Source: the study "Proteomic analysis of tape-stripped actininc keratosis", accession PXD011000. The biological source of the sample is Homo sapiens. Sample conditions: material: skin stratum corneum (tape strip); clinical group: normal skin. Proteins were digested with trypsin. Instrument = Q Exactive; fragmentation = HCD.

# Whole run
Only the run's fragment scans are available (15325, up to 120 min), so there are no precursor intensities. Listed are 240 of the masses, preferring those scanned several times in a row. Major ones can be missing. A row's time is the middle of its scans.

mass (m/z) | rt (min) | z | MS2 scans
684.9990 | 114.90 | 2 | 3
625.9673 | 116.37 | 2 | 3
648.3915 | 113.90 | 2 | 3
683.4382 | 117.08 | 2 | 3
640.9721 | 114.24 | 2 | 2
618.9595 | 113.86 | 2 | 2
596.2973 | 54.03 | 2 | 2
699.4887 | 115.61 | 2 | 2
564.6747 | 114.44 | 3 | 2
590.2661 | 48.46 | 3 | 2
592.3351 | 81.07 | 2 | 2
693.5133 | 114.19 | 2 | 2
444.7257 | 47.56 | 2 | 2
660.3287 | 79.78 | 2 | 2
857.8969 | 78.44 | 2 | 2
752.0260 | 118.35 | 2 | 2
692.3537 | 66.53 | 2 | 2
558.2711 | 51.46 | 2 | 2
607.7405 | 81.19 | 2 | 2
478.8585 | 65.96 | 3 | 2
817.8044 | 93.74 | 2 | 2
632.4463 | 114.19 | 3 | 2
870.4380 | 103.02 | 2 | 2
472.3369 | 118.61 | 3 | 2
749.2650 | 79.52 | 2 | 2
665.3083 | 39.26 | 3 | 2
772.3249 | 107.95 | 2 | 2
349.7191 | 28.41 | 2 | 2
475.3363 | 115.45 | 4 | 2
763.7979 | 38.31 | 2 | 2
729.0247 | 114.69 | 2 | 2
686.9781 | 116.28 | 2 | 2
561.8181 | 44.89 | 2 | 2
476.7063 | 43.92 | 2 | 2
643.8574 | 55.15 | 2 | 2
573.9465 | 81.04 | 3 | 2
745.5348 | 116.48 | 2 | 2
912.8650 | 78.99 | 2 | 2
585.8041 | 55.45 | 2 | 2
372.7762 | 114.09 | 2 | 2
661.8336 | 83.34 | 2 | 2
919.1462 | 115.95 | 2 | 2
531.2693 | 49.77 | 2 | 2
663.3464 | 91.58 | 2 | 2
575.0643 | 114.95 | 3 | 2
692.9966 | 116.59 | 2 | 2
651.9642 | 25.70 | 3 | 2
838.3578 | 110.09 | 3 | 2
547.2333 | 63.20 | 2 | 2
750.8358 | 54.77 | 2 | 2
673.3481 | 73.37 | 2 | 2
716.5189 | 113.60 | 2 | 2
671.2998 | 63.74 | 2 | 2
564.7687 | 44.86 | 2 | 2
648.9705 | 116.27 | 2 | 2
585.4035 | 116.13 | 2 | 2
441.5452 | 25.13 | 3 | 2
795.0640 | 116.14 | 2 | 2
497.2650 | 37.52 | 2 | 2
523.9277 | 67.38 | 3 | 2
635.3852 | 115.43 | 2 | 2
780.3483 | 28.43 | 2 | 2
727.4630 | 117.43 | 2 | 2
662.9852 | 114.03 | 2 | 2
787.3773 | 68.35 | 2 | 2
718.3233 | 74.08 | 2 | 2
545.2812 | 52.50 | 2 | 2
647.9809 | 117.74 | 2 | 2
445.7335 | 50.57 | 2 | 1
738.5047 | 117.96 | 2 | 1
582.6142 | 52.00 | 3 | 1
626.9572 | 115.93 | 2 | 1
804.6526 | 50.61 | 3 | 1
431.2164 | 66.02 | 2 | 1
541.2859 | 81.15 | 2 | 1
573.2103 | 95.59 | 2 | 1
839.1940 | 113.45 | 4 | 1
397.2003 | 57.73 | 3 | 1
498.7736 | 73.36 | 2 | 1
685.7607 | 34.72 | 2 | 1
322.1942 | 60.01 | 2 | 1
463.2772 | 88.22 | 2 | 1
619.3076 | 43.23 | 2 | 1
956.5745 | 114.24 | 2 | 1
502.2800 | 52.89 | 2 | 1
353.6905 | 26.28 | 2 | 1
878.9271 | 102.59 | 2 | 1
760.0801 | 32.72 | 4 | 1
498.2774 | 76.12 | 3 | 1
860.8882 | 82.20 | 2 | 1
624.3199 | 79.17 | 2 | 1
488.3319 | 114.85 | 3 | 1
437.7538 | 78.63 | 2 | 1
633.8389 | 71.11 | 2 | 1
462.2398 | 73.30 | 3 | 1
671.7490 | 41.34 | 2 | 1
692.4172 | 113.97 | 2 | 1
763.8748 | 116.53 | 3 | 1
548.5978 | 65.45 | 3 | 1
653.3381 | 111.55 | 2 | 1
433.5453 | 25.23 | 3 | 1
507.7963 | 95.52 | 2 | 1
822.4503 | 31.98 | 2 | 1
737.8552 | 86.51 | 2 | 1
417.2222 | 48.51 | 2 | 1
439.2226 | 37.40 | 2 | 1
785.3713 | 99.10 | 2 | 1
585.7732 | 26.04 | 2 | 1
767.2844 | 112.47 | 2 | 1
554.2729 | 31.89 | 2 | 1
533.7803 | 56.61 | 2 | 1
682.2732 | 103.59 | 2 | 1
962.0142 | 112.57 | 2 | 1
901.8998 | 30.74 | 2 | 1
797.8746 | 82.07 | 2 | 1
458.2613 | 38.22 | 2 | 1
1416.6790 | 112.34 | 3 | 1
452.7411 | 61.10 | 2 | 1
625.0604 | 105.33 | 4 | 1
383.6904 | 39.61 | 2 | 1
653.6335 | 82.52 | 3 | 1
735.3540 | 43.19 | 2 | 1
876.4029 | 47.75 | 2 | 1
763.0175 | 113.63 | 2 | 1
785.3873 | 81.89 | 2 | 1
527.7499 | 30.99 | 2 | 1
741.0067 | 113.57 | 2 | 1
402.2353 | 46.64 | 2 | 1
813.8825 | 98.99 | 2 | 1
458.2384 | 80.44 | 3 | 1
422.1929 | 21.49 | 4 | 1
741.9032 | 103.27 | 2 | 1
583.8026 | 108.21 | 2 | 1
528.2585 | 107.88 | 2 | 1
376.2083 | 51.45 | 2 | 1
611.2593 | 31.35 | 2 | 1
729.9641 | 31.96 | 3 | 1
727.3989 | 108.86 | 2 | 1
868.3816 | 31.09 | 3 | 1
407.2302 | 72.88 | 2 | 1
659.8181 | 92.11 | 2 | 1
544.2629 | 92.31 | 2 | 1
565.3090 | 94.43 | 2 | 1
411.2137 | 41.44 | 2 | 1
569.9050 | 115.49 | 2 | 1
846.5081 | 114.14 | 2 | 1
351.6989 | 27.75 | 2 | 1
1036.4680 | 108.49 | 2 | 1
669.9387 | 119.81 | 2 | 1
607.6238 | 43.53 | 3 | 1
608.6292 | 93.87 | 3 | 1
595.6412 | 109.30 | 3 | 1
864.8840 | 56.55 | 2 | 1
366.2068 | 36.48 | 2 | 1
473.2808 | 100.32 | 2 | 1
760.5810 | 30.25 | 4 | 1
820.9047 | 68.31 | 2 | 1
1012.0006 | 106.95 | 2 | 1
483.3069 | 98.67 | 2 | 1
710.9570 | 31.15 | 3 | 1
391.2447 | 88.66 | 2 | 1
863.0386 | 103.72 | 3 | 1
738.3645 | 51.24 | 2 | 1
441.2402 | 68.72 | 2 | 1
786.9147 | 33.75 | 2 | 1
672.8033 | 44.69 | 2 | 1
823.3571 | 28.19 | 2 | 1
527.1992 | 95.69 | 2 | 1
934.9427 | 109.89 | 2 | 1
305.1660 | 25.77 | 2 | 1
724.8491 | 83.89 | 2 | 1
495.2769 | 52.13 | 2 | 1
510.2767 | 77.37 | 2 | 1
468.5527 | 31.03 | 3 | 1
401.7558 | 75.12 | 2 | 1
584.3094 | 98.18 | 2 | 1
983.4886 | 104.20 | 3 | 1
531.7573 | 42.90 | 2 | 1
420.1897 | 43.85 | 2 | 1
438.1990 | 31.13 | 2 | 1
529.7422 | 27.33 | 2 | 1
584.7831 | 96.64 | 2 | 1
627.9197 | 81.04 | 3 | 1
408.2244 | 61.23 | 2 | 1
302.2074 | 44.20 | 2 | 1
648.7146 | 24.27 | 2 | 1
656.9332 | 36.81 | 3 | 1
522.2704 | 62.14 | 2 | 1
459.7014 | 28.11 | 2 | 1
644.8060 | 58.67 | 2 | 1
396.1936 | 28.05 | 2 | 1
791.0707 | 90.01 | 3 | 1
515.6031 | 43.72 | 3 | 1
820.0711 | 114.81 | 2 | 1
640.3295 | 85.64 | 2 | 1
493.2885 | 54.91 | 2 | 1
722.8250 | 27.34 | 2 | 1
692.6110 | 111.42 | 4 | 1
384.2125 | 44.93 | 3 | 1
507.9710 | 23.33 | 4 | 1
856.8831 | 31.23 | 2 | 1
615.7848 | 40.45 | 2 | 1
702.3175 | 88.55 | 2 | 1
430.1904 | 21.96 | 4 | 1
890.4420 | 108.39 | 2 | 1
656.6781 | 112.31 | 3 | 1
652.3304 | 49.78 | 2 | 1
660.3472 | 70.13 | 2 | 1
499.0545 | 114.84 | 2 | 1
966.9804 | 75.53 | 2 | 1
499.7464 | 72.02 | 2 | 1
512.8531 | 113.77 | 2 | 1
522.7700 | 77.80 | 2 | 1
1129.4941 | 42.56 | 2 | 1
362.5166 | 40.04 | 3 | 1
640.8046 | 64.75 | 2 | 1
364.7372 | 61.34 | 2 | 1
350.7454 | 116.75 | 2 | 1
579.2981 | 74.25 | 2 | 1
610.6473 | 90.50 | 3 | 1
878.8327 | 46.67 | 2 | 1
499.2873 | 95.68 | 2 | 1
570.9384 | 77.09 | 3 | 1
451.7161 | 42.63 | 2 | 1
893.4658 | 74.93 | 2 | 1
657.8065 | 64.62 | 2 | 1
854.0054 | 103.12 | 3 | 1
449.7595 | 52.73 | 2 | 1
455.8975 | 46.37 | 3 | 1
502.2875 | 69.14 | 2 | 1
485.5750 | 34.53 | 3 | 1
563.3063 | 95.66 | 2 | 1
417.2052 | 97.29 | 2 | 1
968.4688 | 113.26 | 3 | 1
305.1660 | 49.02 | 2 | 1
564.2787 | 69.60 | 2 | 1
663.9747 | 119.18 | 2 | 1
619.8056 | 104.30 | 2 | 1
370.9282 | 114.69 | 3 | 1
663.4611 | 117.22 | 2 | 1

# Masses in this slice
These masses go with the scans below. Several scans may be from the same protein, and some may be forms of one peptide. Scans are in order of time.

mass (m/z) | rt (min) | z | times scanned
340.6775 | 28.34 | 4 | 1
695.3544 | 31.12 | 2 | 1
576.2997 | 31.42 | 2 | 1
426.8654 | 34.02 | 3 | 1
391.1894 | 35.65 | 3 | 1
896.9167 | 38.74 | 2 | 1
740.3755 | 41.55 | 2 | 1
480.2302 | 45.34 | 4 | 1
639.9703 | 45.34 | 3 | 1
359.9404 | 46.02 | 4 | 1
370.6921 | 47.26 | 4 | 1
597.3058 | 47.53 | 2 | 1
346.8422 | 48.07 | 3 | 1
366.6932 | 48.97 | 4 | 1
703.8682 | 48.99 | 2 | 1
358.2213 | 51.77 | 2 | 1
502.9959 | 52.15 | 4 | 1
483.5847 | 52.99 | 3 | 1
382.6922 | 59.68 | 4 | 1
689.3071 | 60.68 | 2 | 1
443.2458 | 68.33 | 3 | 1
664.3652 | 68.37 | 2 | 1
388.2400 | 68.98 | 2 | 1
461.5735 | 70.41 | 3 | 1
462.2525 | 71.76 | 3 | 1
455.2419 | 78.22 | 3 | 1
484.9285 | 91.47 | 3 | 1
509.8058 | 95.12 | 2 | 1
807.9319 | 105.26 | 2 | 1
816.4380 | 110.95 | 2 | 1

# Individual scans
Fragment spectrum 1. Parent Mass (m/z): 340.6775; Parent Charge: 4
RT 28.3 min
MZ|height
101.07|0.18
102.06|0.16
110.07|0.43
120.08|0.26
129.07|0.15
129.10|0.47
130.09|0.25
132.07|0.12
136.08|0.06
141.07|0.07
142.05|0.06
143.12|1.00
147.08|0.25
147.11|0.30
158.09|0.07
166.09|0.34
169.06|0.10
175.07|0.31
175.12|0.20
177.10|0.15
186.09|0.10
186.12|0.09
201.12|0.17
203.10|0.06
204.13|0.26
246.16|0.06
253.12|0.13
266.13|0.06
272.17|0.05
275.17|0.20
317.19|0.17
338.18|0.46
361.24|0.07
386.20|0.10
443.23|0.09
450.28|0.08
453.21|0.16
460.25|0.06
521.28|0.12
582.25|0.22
Matches:
1) (cam)-LGQGAHHAAGQAGK: speculative
Source protein: Suprabasin (SBSN, Q6UWP8), if the peptide is right
Peak labels: immonium Q (101.07); immonium H (110.07); internal GA (129.07); y_1-18 (129.10); y_1-17 (130.09); a_1 (143.12); y_1 (147.11); internal GQ-28 (158.09); internal GQ (186.09); y_2-18 (186.12); y_2 (204.13); internal GAH (266.13); y_3 (275.17); b_3-18 (338.18); y_4-17 (386.20); y_5-17 (443.23); y_5 (460.25)

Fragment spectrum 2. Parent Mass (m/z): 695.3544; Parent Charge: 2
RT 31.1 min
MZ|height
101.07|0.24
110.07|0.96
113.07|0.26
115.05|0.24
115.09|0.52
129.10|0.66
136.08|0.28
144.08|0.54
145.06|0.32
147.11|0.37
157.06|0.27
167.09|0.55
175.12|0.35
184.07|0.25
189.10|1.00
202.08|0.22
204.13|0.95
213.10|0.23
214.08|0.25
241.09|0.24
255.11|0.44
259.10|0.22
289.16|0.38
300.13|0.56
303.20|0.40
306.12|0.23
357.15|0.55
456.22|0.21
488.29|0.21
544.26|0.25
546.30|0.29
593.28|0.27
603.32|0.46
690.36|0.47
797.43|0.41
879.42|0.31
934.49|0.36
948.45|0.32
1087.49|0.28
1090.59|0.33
Matches:
1) FGQ(-nh3)GIHHAAGQVGK: speculative
Source protein: Suprabasin (SBSN, Q6UWP8), if the peptide is right
Peak labels: immonium Q (101.07); immonium H (110.07); y_1-18 (129.10); y_1 (147.11); y_2 (204.13); y_3 (303.20); y_5 (488.29); b_11^2+ (544.26)

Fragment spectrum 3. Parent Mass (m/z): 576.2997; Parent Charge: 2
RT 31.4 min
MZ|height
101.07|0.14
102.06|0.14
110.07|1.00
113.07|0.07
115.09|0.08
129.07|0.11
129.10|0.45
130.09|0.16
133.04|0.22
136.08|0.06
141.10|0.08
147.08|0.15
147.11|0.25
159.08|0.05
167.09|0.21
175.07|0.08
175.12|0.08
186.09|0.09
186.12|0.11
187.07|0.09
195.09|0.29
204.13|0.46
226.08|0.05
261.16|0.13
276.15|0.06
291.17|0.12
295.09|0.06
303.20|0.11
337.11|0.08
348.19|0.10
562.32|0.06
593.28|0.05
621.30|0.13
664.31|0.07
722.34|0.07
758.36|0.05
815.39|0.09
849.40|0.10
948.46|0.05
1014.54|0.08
Matches:
1) HGVNNAAGQVGK: firm
Source protein: Suprabasin (SBSN, Q6UWP8)
Peak labels: immonium Q (101.07); immonium H (110.07); internal AG (129.07); y_1-18 (129.10); y_1-17 (130.09); y_1 (147.11); a_2 (167.09); internal NA (186.09); y_2-18 (186.12); b_2 (195.09); y_2 (204.13); b_3-18 (276.15); y_3 (303.20); b_6 (593.28); b_7 (664.31); b_9 (849.40); b_10 (948.46); y_11 (1014.54)

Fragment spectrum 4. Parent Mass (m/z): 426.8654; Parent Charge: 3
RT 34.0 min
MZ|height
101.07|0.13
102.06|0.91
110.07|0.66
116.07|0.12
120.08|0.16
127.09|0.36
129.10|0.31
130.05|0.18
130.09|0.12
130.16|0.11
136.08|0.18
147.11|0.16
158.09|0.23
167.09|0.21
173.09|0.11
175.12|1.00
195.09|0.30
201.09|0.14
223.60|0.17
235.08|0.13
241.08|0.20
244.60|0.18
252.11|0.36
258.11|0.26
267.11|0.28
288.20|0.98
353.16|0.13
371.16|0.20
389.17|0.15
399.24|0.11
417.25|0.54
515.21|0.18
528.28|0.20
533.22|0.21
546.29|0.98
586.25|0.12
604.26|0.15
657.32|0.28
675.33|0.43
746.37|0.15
Matches: unknown

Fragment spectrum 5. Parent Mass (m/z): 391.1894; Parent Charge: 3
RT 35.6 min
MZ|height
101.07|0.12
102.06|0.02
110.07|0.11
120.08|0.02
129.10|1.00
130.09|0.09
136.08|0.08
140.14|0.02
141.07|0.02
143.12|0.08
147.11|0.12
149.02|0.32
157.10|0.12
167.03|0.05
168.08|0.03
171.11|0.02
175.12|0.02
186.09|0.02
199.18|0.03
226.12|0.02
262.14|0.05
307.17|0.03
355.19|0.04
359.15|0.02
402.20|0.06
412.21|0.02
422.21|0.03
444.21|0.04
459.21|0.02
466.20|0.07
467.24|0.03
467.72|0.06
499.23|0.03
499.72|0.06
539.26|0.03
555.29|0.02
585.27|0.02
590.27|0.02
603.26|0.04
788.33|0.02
Matches:
1) GVQGLNHGM(ox)DK: firm
Source protein: Suprabasin (SBSN, Q6UWP8)
Peak labels: immonium Q (101.07); immonium H (110.07); a_2 (129.10); y_1-17 (130.09); internal GL-28 (143.12); y_1 (147.11); b_2 (157.10); internal GL (171.11); internal QG (186.09); y_2 (262.14); y_6^2+ (359.15); y_4-64 (402.20); y_8^2+ (444.21); y_4 (466.20); y_9-18^2+ (499.23); y_9-17^2+ (499.72); y_5-64 (539.26); y_5 (603.26)

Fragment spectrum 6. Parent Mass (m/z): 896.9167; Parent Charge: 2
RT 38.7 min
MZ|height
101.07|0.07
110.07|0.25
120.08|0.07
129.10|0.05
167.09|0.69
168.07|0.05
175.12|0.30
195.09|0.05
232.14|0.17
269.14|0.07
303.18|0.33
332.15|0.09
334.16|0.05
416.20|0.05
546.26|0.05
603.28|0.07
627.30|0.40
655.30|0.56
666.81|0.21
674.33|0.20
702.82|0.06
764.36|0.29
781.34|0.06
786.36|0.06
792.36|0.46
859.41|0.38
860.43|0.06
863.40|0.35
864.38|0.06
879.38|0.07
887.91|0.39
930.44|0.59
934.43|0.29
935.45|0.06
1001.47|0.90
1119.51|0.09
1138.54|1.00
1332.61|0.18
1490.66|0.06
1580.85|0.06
Matches:
1) FGQGAH(cam)HAAGQAGNEAGR: good
Source protein: Suprabasin (SBSN, Q6UWP8)
Peak labels: immonium Q (101.07); immonium H (110.07); immonium F (120.08); y_1 (175.12); y_2 (232.14); y_3 (303.18); internal H(cam)H (332.15); y_5 (546.26); y_6 (603.28); a_6 (627.30); b_6 (655.30); y_13^2+ (666.81); y_7 (674.33); a_7 (764.36); b_16^2+ (781.34); y_16-17^2+ (786.36); b_7 (792.36); y_9 (859.41); b_8 (863.40); prec-18^2+ (887.91); y_10 (930.44); b_9 (934.43); y_11 (1001.47); b_11 (1119.51); y_12 (1138.54); y_13 (1332.61); b_15 (1490.66)

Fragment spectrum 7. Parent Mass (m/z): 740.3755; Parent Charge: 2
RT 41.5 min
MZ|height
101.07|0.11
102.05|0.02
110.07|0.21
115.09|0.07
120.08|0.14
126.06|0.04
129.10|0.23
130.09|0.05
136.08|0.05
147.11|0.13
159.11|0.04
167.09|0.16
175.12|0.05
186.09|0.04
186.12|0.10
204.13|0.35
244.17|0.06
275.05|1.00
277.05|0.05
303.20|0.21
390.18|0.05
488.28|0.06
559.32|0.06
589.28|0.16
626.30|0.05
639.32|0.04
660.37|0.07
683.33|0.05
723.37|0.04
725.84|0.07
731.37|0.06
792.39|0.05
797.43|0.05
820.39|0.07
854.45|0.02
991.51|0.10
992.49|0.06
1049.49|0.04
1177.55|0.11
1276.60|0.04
Matches:
1) FGQGVH(cam)HTAGQVGK: tentative
2) (cam)-FGQGVHHTAGQVGK: speculative
3) FGQGVHH(cam)TAGQVGK: speculative
The doubt is over which residue is modified.
Source protein: Suprabasin (SBSN, Q6UWP8), if the peptide is right
Peak labels (top candidate): immonium Q (101.07); immonium H (110.07); immonium F (120.08); y_1-18 (129.10); y_1-17 (130.09); y_1 (147.11); internal GQ (186.09); y_2-18 (186.12); y_2 (204.13); y_3 (303.20); b_4 (390.18); y_5 (488.28); y_6 (559.32); b_11^2+ (589.28); y_7 (660.37); b_6 (683.33); prec-18^2+ (731.37); a_7 (792.39); y_8 (797.43); b_7 (820.39); y_9 (991.51); b_10 (1049.49); b_11 (1177.55); b_12 (1276.60)

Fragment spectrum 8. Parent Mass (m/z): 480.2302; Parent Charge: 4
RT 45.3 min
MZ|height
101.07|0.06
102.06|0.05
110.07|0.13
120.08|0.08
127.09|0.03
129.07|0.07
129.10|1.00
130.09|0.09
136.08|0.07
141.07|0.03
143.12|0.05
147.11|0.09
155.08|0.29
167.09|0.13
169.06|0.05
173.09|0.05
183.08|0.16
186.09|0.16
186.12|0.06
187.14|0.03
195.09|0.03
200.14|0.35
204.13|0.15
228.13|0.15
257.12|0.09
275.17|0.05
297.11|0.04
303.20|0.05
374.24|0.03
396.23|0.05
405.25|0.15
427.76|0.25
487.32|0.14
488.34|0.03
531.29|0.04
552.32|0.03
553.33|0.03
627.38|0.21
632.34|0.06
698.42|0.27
Matches:
1) (cam)-EAGQFGHDIHHTAGQAGK: speculative
2) EAGQFGHDIH(cam)HTAGQAGK: speculative
3) EAGQFGHDIHH(cam)TAGQAGK: speculative
4) EAGQFGH(cam)DIHHTAGQAGK: speculative
The doubt is over which residue is modified.
Source protein: Suprabasin (SBSN, Q6UWP8), if the peptide is right
Peak labels (top candidate): immonium Q (101.07); immonium E (102.06); immonium H (110.07); immonium F (120.08); y_1-18 (129.10); y_1-17 (130.09); y_1 (147.11); y_2-18 (186.12); y_2 (204.13); y_3 (275.17); y_6 (531.29); y_7 (632.34)

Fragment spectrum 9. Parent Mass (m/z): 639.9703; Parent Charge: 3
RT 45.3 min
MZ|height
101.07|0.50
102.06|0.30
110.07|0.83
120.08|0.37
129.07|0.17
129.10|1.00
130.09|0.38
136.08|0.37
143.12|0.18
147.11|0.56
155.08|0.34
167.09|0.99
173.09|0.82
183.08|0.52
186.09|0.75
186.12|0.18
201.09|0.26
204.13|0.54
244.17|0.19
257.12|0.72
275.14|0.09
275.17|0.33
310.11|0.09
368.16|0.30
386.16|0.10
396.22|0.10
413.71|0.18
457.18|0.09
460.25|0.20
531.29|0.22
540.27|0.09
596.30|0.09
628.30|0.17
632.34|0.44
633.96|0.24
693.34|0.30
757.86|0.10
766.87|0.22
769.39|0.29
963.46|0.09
Matches:
1) EAGQFGHDIH(cam)HTAGQAGK: tentative
2) EAGQFGHDIHH(cam)TAGQAGK: speculative
3) EAGQFGH(cam)DIHHTAGQAGK: speculative
The doubt is over which residue is modified.
Source protein: Suprabasin (SBSN, Q6UWP8), if the peptide is right
Peak labels (top candidate): immonium Q (101.07); a_1 (102.06); immonium H (110.07); immonium F (120.08); internal AG (129.07); y_1-18 (129.10); y_1-17 (130.09); y_1 (147.11); a_2 (173.09); b_2-18 (183.08); internal GQ (186.09); y_2-18 (186.12); b_2 (201.09); y_2 (204.13); internal AGQ (257.12); y_3 (275.17); internal GHD (310.11); b_4-18 (368.16); b_4 (386.16); y_5 (460.25); y_6 (531.29); y_11^2+ (596.30); y_7 (632.34); prec-18^3+ (633.96); y_13^2+ (693.34); y_14-18^2+ (757.86); y_14^2+ (766.87); y_8 (769.39); y_9 (963.46)

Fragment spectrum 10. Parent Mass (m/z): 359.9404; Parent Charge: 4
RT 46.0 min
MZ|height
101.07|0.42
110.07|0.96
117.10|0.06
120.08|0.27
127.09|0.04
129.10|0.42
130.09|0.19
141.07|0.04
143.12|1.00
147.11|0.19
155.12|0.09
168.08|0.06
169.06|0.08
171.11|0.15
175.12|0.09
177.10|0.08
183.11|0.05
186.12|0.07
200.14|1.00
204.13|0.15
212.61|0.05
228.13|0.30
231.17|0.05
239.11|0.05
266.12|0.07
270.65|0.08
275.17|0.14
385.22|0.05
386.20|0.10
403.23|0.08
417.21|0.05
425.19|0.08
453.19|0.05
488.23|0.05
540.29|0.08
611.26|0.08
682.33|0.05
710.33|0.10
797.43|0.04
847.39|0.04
Matches:
1) AVQGFHTGVHQAGK: firm
Source protein: Suprabasin (SBSN, Q6UWP8)
Peak labels: immonium Q (101.07); immonium H (110.07); immonium F (120.08); y_1-18 (129.10); y_1-17 (130.09); a_2 (143.12); y_1 (147.11); b_2 (171.11); y_2-18 (186.12); internal VQ-28 (200.14); y_2 (204.13); internal VQ (228.13); internal HT (239.11); internal HQ (266.12); y_5^2+ (270.65); y_3 (275.17); y_4-18 (385.22); y_4-17 (386.20); y_4 (403.23); y_5 (540.29); y_8 (797.43)

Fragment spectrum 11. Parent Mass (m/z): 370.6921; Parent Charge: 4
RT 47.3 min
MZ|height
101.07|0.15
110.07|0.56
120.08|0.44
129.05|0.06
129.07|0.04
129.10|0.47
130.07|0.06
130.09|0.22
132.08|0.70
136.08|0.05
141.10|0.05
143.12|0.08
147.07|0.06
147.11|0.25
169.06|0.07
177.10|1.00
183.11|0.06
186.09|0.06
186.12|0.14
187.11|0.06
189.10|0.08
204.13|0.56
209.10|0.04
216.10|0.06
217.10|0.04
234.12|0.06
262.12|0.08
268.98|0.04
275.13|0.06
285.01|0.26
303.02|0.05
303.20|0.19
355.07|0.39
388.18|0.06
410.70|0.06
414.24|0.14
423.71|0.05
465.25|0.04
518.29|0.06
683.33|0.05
Matches:
1) (cam)-FGQGVHHAASQVGK: fair
Source protein: Suprabasin (SBSN, Q6UWP8), if the peptide is right
Peak labels: immonium Q (101.07); immonium H (110.07); immonium F (120.08); y_1-18 (129.10); y_1-17 (130.09); y_1 (147.11); a_1 (177.10); internal GQ (186.09); y_2-18 (186.12); y_2-17 (187.11); y_2 (204.13); internal HA (209.10); internal SQ (216.10); a_2 (234.12); b_2 (262.12); internal HH (275.13); y_3 (303.20); b_7^2+ (410.70); y_4-17 (414.24); y_5 (518.29); b_6 (683.33)

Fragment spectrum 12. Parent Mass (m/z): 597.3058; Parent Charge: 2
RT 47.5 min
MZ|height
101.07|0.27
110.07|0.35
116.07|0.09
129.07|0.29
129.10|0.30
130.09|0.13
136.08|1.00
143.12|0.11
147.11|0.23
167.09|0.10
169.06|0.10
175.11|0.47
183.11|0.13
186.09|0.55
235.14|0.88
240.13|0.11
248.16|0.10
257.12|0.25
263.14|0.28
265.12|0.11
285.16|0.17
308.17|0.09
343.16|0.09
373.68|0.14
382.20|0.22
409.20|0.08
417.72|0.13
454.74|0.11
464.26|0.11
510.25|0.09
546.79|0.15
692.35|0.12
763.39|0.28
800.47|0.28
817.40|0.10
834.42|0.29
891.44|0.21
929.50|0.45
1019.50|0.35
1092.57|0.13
Matches:
1) LGHGVNNAAGQVG: firm
Source protein: Suprabasin (SBSN, Q6UWP8)
Peak labels: immonium Q (101.07); immonium H (110.07); a_2 (143.12); y_2 (175.11); internal NAA (257.12); y_3-18 (285.16); b_3 (308.17); y_4-17 (343.16); b_8-17^2+ (373.68); b_8^2+ (382.20); b_9-17^2+ (409.20); b_9^2+ (417.72); b_5 (464.26); b_11^2+ (510.25); b_7 (692.35); b_8 (763.39); b_9-17 (817.40); b_9 (834.42); b_10 (891.44); b_11 (1019.50)

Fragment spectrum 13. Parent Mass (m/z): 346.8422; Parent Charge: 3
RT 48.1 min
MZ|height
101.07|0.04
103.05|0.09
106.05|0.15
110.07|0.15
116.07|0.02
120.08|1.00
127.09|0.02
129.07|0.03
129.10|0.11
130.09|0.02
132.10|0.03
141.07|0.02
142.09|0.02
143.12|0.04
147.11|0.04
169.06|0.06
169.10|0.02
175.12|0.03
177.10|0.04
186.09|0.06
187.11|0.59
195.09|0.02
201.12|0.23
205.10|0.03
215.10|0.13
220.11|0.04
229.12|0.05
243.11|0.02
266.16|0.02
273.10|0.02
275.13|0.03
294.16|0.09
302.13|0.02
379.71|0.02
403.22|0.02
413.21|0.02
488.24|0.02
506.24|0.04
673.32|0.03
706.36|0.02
Matches:
1) FGQGVHHGLS: tentative
Source protein: Suprabasin (SBSN, Q6UWP8), if the peptide is right
Peak labels: immonium Q (101.07); y_1 (106.05); immonium H (110.07); immonium F (120.08); a_2 (177.10); internal GQ (186.09); internal HG (195.09); y_2-18 (201.12); b_2 (205.10); internal GQG (243.11); internal HH (275.13); internal GVH (294.16); y_4 (413.21); y_7 (706.36)

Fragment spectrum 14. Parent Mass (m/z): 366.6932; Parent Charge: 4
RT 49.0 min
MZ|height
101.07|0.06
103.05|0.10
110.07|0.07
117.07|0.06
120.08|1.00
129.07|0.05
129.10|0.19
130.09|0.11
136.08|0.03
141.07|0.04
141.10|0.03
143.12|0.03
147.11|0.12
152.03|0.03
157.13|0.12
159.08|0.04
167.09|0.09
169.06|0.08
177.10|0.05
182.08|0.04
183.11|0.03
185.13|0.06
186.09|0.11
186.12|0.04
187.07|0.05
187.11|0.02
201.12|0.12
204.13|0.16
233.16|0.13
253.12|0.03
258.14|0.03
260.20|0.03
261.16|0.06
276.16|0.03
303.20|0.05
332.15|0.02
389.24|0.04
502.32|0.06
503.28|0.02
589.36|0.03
Matches:
1) (cam)-FGQGIHHAAGQVGK: speculative
Source protein: Suprabasin (SBSN, Q6UWP8), if the peptide is right
Peak labels: immonium Q (101.07); immonium H (110.07); immonium F (120.08); internal AG (129.07); y_1-18 (129.10); y_1-17 (130.09); y_1 (147.11); a_1 (177.10); internal GQ (186.09); y_2-18 (186.12); y_2-17 (187.11); y_2 (204.13); y_3 (303.20)

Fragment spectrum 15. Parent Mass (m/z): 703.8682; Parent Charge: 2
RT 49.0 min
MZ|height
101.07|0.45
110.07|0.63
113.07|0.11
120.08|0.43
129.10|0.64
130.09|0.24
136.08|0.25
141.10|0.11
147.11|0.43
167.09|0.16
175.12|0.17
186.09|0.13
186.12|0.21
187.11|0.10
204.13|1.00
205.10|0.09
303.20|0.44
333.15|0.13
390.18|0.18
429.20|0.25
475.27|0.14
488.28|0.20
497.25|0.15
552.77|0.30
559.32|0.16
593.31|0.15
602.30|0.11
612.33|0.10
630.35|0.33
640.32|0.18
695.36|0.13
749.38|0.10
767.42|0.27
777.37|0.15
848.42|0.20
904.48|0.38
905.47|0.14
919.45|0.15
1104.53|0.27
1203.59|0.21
Matches:
1) FGQGIHHAAGQVGK: firm
Source protein: Suprabasin (SBSN, Q6UWP8)
Peak labels: immonium Q (101.07); immonium H (110.07); immonium F (120.08); y_1-18 (129.10); y_1-17 (130.09); y_1 (147.11); internal GQ (186.09); y_2-18 (186.12); y_2-17 (187.11); y_2 (204.13); b_2 (205.10); y_3 (303.20); b_3 (333.15); b_4 (390.18); y_5 (488.28); b_11^2+ (552.77); y_6 (559.32); y_12-17^2+ (593.31); b_12^2+ (602.30); a_6 (612.33); y_7 (630.35); b_6 (640.32); prec-17^2+ (695.36); a_7 (749.38); y_8 (767.42); b_7 (777.37); b_8 (848.42); y_9 (904.48); b_9 (919.45); b_11 (1104.53); b_12 (1203.59)

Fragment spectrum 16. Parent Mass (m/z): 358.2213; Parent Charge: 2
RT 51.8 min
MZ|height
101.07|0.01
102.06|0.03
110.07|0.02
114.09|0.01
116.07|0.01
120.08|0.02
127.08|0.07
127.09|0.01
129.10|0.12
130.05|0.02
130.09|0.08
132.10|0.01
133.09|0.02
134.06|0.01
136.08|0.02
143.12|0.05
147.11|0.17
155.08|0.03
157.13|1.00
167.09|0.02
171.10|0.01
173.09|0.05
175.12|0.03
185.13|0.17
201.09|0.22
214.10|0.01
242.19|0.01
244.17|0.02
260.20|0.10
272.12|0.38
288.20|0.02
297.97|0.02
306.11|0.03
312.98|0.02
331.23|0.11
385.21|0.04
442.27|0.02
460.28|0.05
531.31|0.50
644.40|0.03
Matches:
1) AIAEAIK: firm
Source protein: Protein FAM25A (FAM25A, B3EWG3) (or a close relative)
Peak labels: immonium E (102.06); y_1-18 (129.10); y_1-17 (130.09); y_1 (147.11); a_2 (157.13); internal AE-28 (173.09); b_2 (185.13); internal AE (201.09); y_2-18 (242.19); y_2 (260.20); internal AEA (272.12); y_3 (331.23); b_4 (385.21); y_4-18 (442.27); y_4 (460.28); y_5 (531.31); y_6 (644.40)

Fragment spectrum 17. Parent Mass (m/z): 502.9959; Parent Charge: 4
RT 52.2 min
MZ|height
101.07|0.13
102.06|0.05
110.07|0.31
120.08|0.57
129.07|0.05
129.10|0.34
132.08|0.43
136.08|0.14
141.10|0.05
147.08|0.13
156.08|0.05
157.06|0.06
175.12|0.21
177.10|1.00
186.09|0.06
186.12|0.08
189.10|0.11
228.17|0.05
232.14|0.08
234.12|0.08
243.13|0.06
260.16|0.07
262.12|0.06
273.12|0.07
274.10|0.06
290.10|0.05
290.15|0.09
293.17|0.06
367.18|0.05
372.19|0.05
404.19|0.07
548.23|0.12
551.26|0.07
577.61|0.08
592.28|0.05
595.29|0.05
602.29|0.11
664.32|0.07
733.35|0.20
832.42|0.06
Matches:
1) (cam)-FGQGVHHAASQVGKEEDR: speculative
Source protein: Suprabasin (SBSN, Q6UWP8), if the peptide is right
Peak labels: immonium Q (101.07); immonium E (102.06); immonium H (110.07); immonium F (120.08); y_1 (175.12); a_1 (177.10); internal GQ (186.09); internal GK (186.12); a_2 (234.12); b_2 (262.12); y_2-17 (273.12); y_2 (290.15); y_6^2+ (367.18); internal SQVG (372.19); y_4 (548.23); y_10-17^2+ (551.26); y_11^2+ (595.29); y_17^3+ (602.29); y_6 (733.35); y_7 (832.42)

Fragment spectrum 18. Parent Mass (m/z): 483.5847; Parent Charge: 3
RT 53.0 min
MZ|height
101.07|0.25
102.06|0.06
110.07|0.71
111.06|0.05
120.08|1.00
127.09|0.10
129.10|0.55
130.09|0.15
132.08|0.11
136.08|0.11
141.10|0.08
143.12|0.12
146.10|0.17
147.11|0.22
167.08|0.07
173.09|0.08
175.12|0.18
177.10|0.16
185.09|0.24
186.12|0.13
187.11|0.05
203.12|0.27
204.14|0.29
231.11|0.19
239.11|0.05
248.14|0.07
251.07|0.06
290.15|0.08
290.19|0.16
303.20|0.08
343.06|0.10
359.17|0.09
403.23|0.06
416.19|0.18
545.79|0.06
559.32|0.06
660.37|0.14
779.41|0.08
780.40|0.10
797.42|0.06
Matches:
1) (+26)-FGQGVHHTAGQVGK: good
Source protein: Suprabasin (SBSN, Q6UWP8)
Peak labels: immonium Q (101.07); immonium H (110.07); immonium F (120.08); y_1-18 (129.10); y_1-17 (130.09); a_1 (146.10); y_1 (147.11); internal TA (173.09); y_2-18 (186.12); y_2-17 (187.11); a_2 (203.12); y_2 (204.14); b_2 (231.11); internal HT (239.11); y_3 (303.20); b_3 (359.17); b_4 (416.19); y_11^2+ (545.79); y_6 (559.32); y_7 (660.37); y_8-18 (779.41); y_8-17 (780.40); y_8 (797.42)

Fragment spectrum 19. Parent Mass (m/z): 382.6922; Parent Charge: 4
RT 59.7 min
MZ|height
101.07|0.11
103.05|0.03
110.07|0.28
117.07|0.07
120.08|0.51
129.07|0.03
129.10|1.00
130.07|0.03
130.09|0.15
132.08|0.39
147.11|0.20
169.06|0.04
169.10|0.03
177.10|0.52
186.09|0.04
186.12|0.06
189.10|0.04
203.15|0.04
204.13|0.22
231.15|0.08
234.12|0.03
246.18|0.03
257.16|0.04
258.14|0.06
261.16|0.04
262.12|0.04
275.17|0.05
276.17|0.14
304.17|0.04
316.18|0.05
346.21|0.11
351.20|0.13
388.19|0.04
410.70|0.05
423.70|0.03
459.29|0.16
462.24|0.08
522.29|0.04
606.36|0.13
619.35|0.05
Matches:
1) (cam)-FGQGVHHAASQFGK: speculative
Source protein: Suprabasin (SBSN, Q6UWP8), if the peptide is right
Peak labels: immonium Q (101.07); immonium H (110.07); immonium F (120.08); y_1-18 (129.10); y_1-17 (130.09); y_1 (147.11); a_1 (177.10); internal GQ (186.09); y_2-18 (186.12); y_2 (204.13); a_2 (234.12); b_2 (262.12); y_3 (351.20); b_7^2+ (410.70); y_4-17 (462.24)

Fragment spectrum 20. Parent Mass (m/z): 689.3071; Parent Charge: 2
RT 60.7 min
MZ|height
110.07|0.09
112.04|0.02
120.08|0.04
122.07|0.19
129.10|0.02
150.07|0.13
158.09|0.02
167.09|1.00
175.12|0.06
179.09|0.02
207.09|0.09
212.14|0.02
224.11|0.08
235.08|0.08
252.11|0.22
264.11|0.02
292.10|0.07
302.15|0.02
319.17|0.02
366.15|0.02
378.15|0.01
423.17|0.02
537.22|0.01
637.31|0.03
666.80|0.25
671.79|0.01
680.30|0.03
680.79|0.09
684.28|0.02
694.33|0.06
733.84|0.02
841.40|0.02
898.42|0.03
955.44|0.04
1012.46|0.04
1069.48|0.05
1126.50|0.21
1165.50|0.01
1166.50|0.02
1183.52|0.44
Matches:
1) H(cam)GGGGGGFGGGGFGSR: fair
2) (cam)-HGGGGGGFGGGGFGSR: speculative
The doubt is over which residue is modified.
Source protein: Keratin, type II cytoskeletal 2 epidermal (KRT2, P35908) (or a close relative)
Peak labels (top candidate): immonium H (110.07); immonium F (120.08); y_1-17 (158.09); a_1 (167.09); y_1 (175.12); a_2 (224.11); b_2 (252.11); y_3-17 (302.15); y_3 (319.17); b_4 (366.15); b_5 (423.17); b_7 (537.22); y_7 (637.31); prec-18^2+ (680.30); prec-17^2+ (680.79); b_8 (684.28); y_8 (694.33); y_9 (841.40); y_10 (898.42); y_11 (955.44); y_12 (1012.46); y_13 (1069.48); y_14 (1126.50); y_15-18 (1165.50); y_15-17 (1166.50); y_15 (1183.52)

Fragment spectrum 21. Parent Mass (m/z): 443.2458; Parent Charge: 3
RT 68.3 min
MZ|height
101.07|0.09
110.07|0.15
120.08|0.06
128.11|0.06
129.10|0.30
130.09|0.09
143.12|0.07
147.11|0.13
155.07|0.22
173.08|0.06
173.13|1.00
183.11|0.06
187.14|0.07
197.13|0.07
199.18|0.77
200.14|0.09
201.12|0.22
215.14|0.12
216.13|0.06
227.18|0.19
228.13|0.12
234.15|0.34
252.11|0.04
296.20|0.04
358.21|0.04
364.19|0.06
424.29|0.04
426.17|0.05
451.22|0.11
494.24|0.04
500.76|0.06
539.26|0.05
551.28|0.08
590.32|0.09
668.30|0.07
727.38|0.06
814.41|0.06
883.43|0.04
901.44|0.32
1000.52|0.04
Matches:
1) LLTVSSHNLESK: firm
Source protein: Proactivator polypeptide-like 1 (PSAPL1, Q6NUJ1)
Peak labels: immonium H (110.07); y_1-18 (129.10); y_1-17 (130.09); y_1 (147.11); internal TV-28 (173.13); internal TV-18 (183.11); internal LT-28 (187.14); internal LT-18 (197.13); a_2 (199.18); internal NL-28 (200.14); internal TV (201.12); internal LT (215.14); y_2-18 (216.13); b_2 (227.18); internal NL (228.13); y_2 (234.15); internal HN (252.11); y_6^2+ (364.19); internal SSHN (426.17); y_8^2+ (451.22); internal HNLE (494.24); y_9^2+ (500.76); y_10^2+ (551.28); y_5 (590.32); y_6 (727.38); y_7 (814.41); y_8-18 (883.43); y_8 (901.44); y_9 (1000.52)

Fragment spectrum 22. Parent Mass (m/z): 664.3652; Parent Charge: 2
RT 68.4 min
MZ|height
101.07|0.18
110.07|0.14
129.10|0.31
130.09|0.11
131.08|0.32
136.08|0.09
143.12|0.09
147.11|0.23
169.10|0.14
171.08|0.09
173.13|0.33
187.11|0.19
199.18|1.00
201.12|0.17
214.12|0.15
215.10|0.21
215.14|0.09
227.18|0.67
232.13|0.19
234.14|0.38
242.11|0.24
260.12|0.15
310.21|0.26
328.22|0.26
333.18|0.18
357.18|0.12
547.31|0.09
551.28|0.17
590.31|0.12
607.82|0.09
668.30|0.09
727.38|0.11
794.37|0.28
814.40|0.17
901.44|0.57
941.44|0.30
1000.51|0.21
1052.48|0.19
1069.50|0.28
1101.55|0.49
Same neutral mass as scan 21, at another charge and at about the same time. Recurring here: that scan's y_1, y_2, y_5, y_6, y_7, y_8, y_9 and y_10^2+.
Matches:
1) LLTVSSHNLESK: firm
Source protein: Proactivator polypeptide-like 1 (PSAPL1, Q6NUJ1)
Peak labels: immonium H (110.07); y_1-18 (129.10); y_1-17 (130.09); y_1 (147.11); internal VS-18 (169.10); internal TV-28 (173.13); internal VS (187.11); a_2 (199.18); internal TV (201.12); internal LT (215.14); b_2 (227.18); y_2 (234.14); b_3-18 (310.21); b_3 (328.22); internal NLE (357.18); y_10^2+ (551.28); y_5 (590.31); y_11^2+ (607.82); y_6 (727.38); y_7 (814.40); y_8 (901.44); y_9 (1000.51); y_10 (1101.55)

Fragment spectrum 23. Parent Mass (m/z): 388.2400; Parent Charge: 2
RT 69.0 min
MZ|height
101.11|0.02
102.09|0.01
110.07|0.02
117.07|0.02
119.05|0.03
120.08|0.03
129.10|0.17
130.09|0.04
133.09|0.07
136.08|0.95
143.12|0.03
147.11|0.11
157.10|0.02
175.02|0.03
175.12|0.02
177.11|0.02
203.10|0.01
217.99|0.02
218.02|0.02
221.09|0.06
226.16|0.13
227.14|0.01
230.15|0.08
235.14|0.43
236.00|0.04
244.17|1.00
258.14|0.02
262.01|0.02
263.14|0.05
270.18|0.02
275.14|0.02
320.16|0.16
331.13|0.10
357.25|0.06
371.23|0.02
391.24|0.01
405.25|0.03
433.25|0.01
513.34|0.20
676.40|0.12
Matches:
1) VYGVIPK: firm
Source protein: Ribonuclease T2 (RNASET2, O00584)
Peak labels: immonium K (101.11); y_1-18 (129.10); y_1-17 (130.09); immonium Y (136.08); y_1 (147.11); internal GV (157.10); internal YG (221.09); y_2-18 (226.16); y_2-17 (227.14); a_2 (235.14); y_2 (244.17); b_2 (263.14); internal GVI (270.18); b_3 (320.16); y_3 (357.25); internal YGVI (433.25); y_5 (513.34); y_6 (676.40)

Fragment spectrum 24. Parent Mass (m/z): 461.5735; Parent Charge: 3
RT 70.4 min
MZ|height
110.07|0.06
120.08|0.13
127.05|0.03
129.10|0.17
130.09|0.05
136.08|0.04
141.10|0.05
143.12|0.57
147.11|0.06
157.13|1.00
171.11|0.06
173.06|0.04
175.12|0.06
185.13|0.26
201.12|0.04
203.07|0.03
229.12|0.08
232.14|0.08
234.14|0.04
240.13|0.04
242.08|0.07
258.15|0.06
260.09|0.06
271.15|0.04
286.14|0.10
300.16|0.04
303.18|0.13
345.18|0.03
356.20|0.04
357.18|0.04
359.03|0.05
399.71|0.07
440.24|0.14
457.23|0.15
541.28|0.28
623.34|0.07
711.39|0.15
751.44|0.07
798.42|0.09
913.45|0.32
Matches:
1) ALDGIN(deam)SGITHAGR: firm
Source protein: Suprabasin (SBSN, Q6UWP8)
Peak labels: immonium H (110.07); internal GI-28 (143.12); a_2 (157.13); internal GI (171.11); internal DG (173.06); y_1 (175.12); b_2 (185.13); internal LD-28 (201.12); internal N(deam)S (203.07); internal LD (229.12); y_2 (232.14); internal SGI-18 (240.13); internal N(deam)SG-18 (242.08); internal SGI (258.15); internal N(deam)SG (260.09); y_5^2+ (271.15); internal LDG (286.14); b_3 (300.16); y_3 (303.18); y_7^2+ (356.20); b_4 (357.18); y_8^2+ (399.71); y_4 (440.24); y_9^2+ (457.23); y_5 (541.28); y_7 (711.39); y_8 (798.42); y_9 (913.45)

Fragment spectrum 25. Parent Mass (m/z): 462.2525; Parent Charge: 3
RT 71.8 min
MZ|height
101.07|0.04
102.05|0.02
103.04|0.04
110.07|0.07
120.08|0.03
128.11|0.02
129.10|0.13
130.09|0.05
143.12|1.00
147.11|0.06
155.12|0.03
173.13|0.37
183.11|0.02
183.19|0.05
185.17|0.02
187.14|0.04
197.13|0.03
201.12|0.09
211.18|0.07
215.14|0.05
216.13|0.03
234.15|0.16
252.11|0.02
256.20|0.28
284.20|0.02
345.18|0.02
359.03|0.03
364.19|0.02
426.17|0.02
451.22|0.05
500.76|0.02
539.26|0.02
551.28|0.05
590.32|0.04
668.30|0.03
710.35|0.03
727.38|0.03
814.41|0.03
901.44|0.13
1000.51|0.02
Relative to scan 22, the neutral mass is about 57.02 Da heavier. Shared peaks include that scan's y_1, y_2, y_5, y_6, y_7, y_8, y_9 and y_10^2+. Moved by the same mass: that scan's b_2 to 284.20.
Matches:
1) (cam)-LLTVSSHNLESK: fair
Source protein: Proactivator polypeptide-like 1 (PSAPL1, Q6NUJ1), if the peptide is right
Peak labels: immonium E (102.05); immonium H (110.07); y_1-18 (129.10); y_1-17 (130.09); a_1 (143.12); y_1 (147.11); internal TV-28 (173.13); internal TV-18 (183.11); internal LT-28 (187.14); internal LT-18 (197.13); internal TV (201.12); internal LT (215.14); y_2-18 (216.13); y_2 (234.15); internal HN (252.11); a_2 (256.20); b_2 (284.20); y_3-18 (345.18); y_6^2+ (364.19); internal SSHN (426.17); y_8^2+ (451.22); y_9^2+ (500.76); y_10^2+ (551.28); y_5 (590.32); y_6-17 (710.35); y_6 (727.38); y_7 (814.41); y_8 (901.44); y_9 (1000.51)

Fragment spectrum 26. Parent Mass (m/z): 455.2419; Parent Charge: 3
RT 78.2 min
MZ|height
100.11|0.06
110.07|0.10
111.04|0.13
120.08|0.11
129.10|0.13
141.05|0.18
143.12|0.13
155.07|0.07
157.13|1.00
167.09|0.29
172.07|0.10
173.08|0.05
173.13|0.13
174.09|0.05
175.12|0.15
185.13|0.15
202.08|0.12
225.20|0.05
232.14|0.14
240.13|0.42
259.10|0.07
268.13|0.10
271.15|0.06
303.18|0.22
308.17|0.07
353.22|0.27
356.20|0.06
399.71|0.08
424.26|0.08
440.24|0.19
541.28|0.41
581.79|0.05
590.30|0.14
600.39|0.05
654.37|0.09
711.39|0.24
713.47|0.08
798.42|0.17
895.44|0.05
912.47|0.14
Matches: no reliable match

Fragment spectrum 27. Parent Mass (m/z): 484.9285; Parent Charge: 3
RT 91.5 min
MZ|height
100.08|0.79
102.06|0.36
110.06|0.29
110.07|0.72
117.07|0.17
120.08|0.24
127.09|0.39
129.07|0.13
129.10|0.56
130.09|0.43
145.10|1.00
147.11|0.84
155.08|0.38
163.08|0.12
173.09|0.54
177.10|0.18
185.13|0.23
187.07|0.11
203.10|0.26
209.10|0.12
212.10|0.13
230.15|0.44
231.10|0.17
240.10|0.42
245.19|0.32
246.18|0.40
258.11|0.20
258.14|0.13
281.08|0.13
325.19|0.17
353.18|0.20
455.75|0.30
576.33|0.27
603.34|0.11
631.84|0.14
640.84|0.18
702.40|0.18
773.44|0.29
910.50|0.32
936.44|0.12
Matches:
1) ATEGAIHAVEEVVK: firm
Source protein: Protein FAM25A (FAM25A, B3EWG3)
Peak labels: immonium E (102.06); immonium H (110.07); internal GA (129.07); y_1-18 (129.10); y_1-17 (130.09); a_2 (145.10); y_1 (147.11); b_2-18 (155.08); b_2 (173.09); internal AI (185.13); internal EG (187.07); internal TE-28 (203.10); internal HA (209.10); internal TE (231.10); internal EGA-18 (240.10); y_2 (246.18); internal EGA (258.11); y_8^2+ (455.75); y_11^2+ (576.33); y_5 (603.34); y_12-18^2+ (631.84); y_12^2+ (640.84); y_6 (702.40); y_7 (773.44); y_8 (910.50)

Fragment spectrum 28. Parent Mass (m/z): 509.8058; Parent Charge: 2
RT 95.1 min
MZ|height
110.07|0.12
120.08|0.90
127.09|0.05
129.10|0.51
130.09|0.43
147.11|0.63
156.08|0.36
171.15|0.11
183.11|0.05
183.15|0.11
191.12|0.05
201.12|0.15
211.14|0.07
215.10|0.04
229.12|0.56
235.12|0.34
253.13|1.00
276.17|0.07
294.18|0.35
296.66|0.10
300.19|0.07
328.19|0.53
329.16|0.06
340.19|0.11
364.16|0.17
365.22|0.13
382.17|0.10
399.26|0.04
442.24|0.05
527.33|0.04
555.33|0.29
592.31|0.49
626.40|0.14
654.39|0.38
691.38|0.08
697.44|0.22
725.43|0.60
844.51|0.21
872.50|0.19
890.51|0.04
Matches:
1) (cam)-RDILVAFK: fair
2) RD(cam)ILVAFK: speculative
The doubt is over which residue is modified.
Source protein: Proactivator polypeptide-like 1 (PSAPL1, Q6NUJ1), if the peptide is right
Peak labels (top candidate): immonium F (120.08); y_1-18 (129.10); y_1-17 (130.09); y_1 (147.11); internal DI-28 (201.12); internal DI (229.12); y_2-18 (276.17); y_2 (294.18); b_2 (329.16); y_3 (365.22); b_3 (442.24); a_4 (527.33); b_4 (555.33); a_5 (626.40); b_5 (654.39); a_6 (697.44); b_6 (725.43); a_7 (844.51); b_7 (872.50)

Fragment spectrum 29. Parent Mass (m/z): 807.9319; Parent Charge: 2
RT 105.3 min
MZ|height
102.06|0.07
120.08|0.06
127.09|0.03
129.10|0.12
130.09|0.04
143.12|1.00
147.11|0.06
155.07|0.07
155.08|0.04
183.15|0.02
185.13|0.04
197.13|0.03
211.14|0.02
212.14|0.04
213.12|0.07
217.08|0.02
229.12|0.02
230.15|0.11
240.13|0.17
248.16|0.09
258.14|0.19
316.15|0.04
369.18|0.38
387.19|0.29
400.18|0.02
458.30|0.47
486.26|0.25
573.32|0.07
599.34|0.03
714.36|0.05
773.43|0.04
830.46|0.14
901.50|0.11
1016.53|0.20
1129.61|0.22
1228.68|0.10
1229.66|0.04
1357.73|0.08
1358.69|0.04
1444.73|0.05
Matches:
1) (cam)-ISEVLDAGTVDPLTK: fair
Source protein: Serpin B8 (SERPINB8, P50452), if the peptide is right
Peak labels: immonium E (102.06); y_1-18 (129.10); y_1-17 (130.09); a_1 (143.12); y_1 (147.11); internal PL-28 (183.15); internal PL (211.14); internal SE (217.08); internal EV (229.12); a_2 (230.15); b_2-18 (240.13); y_2 (248.16); b_2 (258.14); internal SEV (316.15); b_3-18 (369.18); b_3 (387.19); y_4 (458.30); b_4 (486.26); y_5 (573.32); b_5 (599.34); b_6 (714.36); y_8 (830.46); y_9 (901.50); y_10 (1016.53); y_11 (1129.61); y_12 (1228.68); y_13 (1357.73)

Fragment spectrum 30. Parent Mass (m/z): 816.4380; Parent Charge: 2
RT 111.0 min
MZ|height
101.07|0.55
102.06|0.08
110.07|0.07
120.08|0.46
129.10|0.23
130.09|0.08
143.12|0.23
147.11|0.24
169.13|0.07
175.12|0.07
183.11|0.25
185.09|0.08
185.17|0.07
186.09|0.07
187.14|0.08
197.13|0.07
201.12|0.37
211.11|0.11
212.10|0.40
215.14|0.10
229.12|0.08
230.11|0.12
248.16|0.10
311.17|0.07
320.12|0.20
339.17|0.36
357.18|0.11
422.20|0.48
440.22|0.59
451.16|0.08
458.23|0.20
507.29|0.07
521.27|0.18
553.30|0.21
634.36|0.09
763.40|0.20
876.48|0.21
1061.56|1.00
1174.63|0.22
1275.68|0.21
Matches:
1) EVQTIGQIELC(cam)LTK: firm
Source protein: Ribonuclease T2 (RNASET2, O00584)
Peak labels: immonium Q (101.07); a_1 (102.06); y_1-18 (129.10); y_1-17 (130.09); y_1 (147.11); internal GQ (186.09); internal TI-28 (187.14); internal TI-18 (197.13); a_2 (201.12); b_2-18 (211.11); internal QT-18 (212.10); internal TI (215.14); b_2 (229.12); internal QT (230.11); y_2 (248.16); b_3-18 (339.17); b_3 (357.18); b_4-18 (440.22); b_4 (458.23); y_4 (521.27); b_5-18 (553.30); y_5 (634.36); y_6 (763.40); y_7 (876.48); y_9 (1061.56); y_10 (1174.63); y_11 (1275.68)

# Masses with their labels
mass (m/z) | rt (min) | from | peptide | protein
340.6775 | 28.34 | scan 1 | (cam)-LGQGAHHAAGQAGK (only a guess) | SBSN, if the peptide is right
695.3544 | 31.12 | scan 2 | FGQ(-nh3)GIHHAAGQVGK (only a guess) | SBSN, if the peptide is right
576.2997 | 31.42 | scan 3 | HGVNNAAGQVGK | SBSN
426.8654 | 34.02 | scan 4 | unassigned | -
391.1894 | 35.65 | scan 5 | GVQGLNHGM(ox)DK | SBSN
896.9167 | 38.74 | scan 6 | FGQGAH(cam)HAAGQAGNEAGR | SBSN
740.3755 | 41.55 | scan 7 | FGQGVH(cam)HTAGQVGK (uncertain) | SBSN, if the peptide is right
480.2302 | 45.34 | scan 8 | (cam)-EAGQFGHDIHHTAGQAGK (only a guess) | SBSN, if the peptide is right
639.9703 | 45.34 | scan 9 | EAGQFGHDIH(cam)HTAGQAGK (uncertain) | SBSN, if the peptide is right
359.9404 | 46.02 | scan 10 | AVQGFHTGVHQAGK | SBSN
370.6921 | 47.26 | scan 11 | (cam)-FGQGVHHAASQVGK (uncertain) | SBSN, if the peptide is right
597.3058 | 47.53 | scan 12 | LGHGVNNAAGQVG | SBSN
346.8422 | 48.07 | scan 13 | FGQGVHHGLS (uncertain) | SBSN, if the peptide is right
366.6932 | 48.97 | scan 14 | (cam)-FGQGIHHAAGQVGK (only a guess) | SBSN, if the peptide is right
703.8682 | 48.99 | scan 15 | FGQGIHHAAGQVGK | SBSN
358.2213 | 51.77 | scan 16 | AIAEAIK | FAM25A (or a close relative)
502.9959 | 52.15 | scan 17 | (cam)-FGQGVHHAASQVGKEEDR (only a guess) | SBSN, if the peptide is right
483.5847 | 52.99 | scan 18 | (+26)-FGQGVHHTAGQVGK | SBSN
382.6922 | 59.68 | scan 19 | (cam)-FGQGVHHAASQFGK (only a guess) | SBSN, if the peptide is right
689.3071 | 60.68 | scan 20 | H(cam)GGGGGGFGGGGFGSR (site uncertain) | KRT2 (or a close relative)
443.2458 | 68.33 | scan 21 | LLTVSSHNLESK | PSAPL1
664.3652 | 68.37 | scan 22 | LLTVSSHNLESK | PSAPL1
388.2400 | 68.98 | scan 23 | VYGVIPK | RNASET2
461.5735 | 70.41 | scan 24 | ALDGIN(deam)SGITHAGR | SBSN
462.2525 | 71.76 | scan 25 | (cam)-LLTVSSHNLESK (uncertain) | PSAPL1, if the peptide is right
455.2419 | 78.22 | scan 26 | unassigned | -
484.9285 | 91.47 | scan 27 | ATEGAIHAVEEVVK | FAM25A
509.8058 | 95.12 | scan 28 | (cam)-RDILVAFK (uncertain) | PSAPL1, if the peptide is right
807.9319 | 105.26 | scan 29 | (cam)-ISEVLDAGTVDPLTK (uncertain) | SERPINB8, if the peptide is right
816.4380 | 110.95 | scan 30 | EVQTIGQIELC(cam)LTK | RNASET2

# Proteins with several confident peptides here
- Scans 3, 5, 6, 10, 12, 15, 18 and 24: 8 peptides of Suprabasin (SBSN, Q6UWP8). These scans cover residues 50-63, 86-96, 115-128, 224-237, 242-259, 278-291 and 476-489 of its 590 residues. Scans 1, 2, 7, 8, 9, 11, 13, 14, 17 and 19 may belong here too.
- Scans 16 and 27: 2 peptides of Protein FAM25A (FAM25A, B3EWG3). These scans cover residues 20-33 and 46-52 of its 89 residues. 1 of the peptides could also come from a close relative.
- Scans 23 and 30: 2 peptides of Ribonuclease T2 (RNASET2, O00584). These scans cover residues 175-181 and 192-205 of its 256 residues.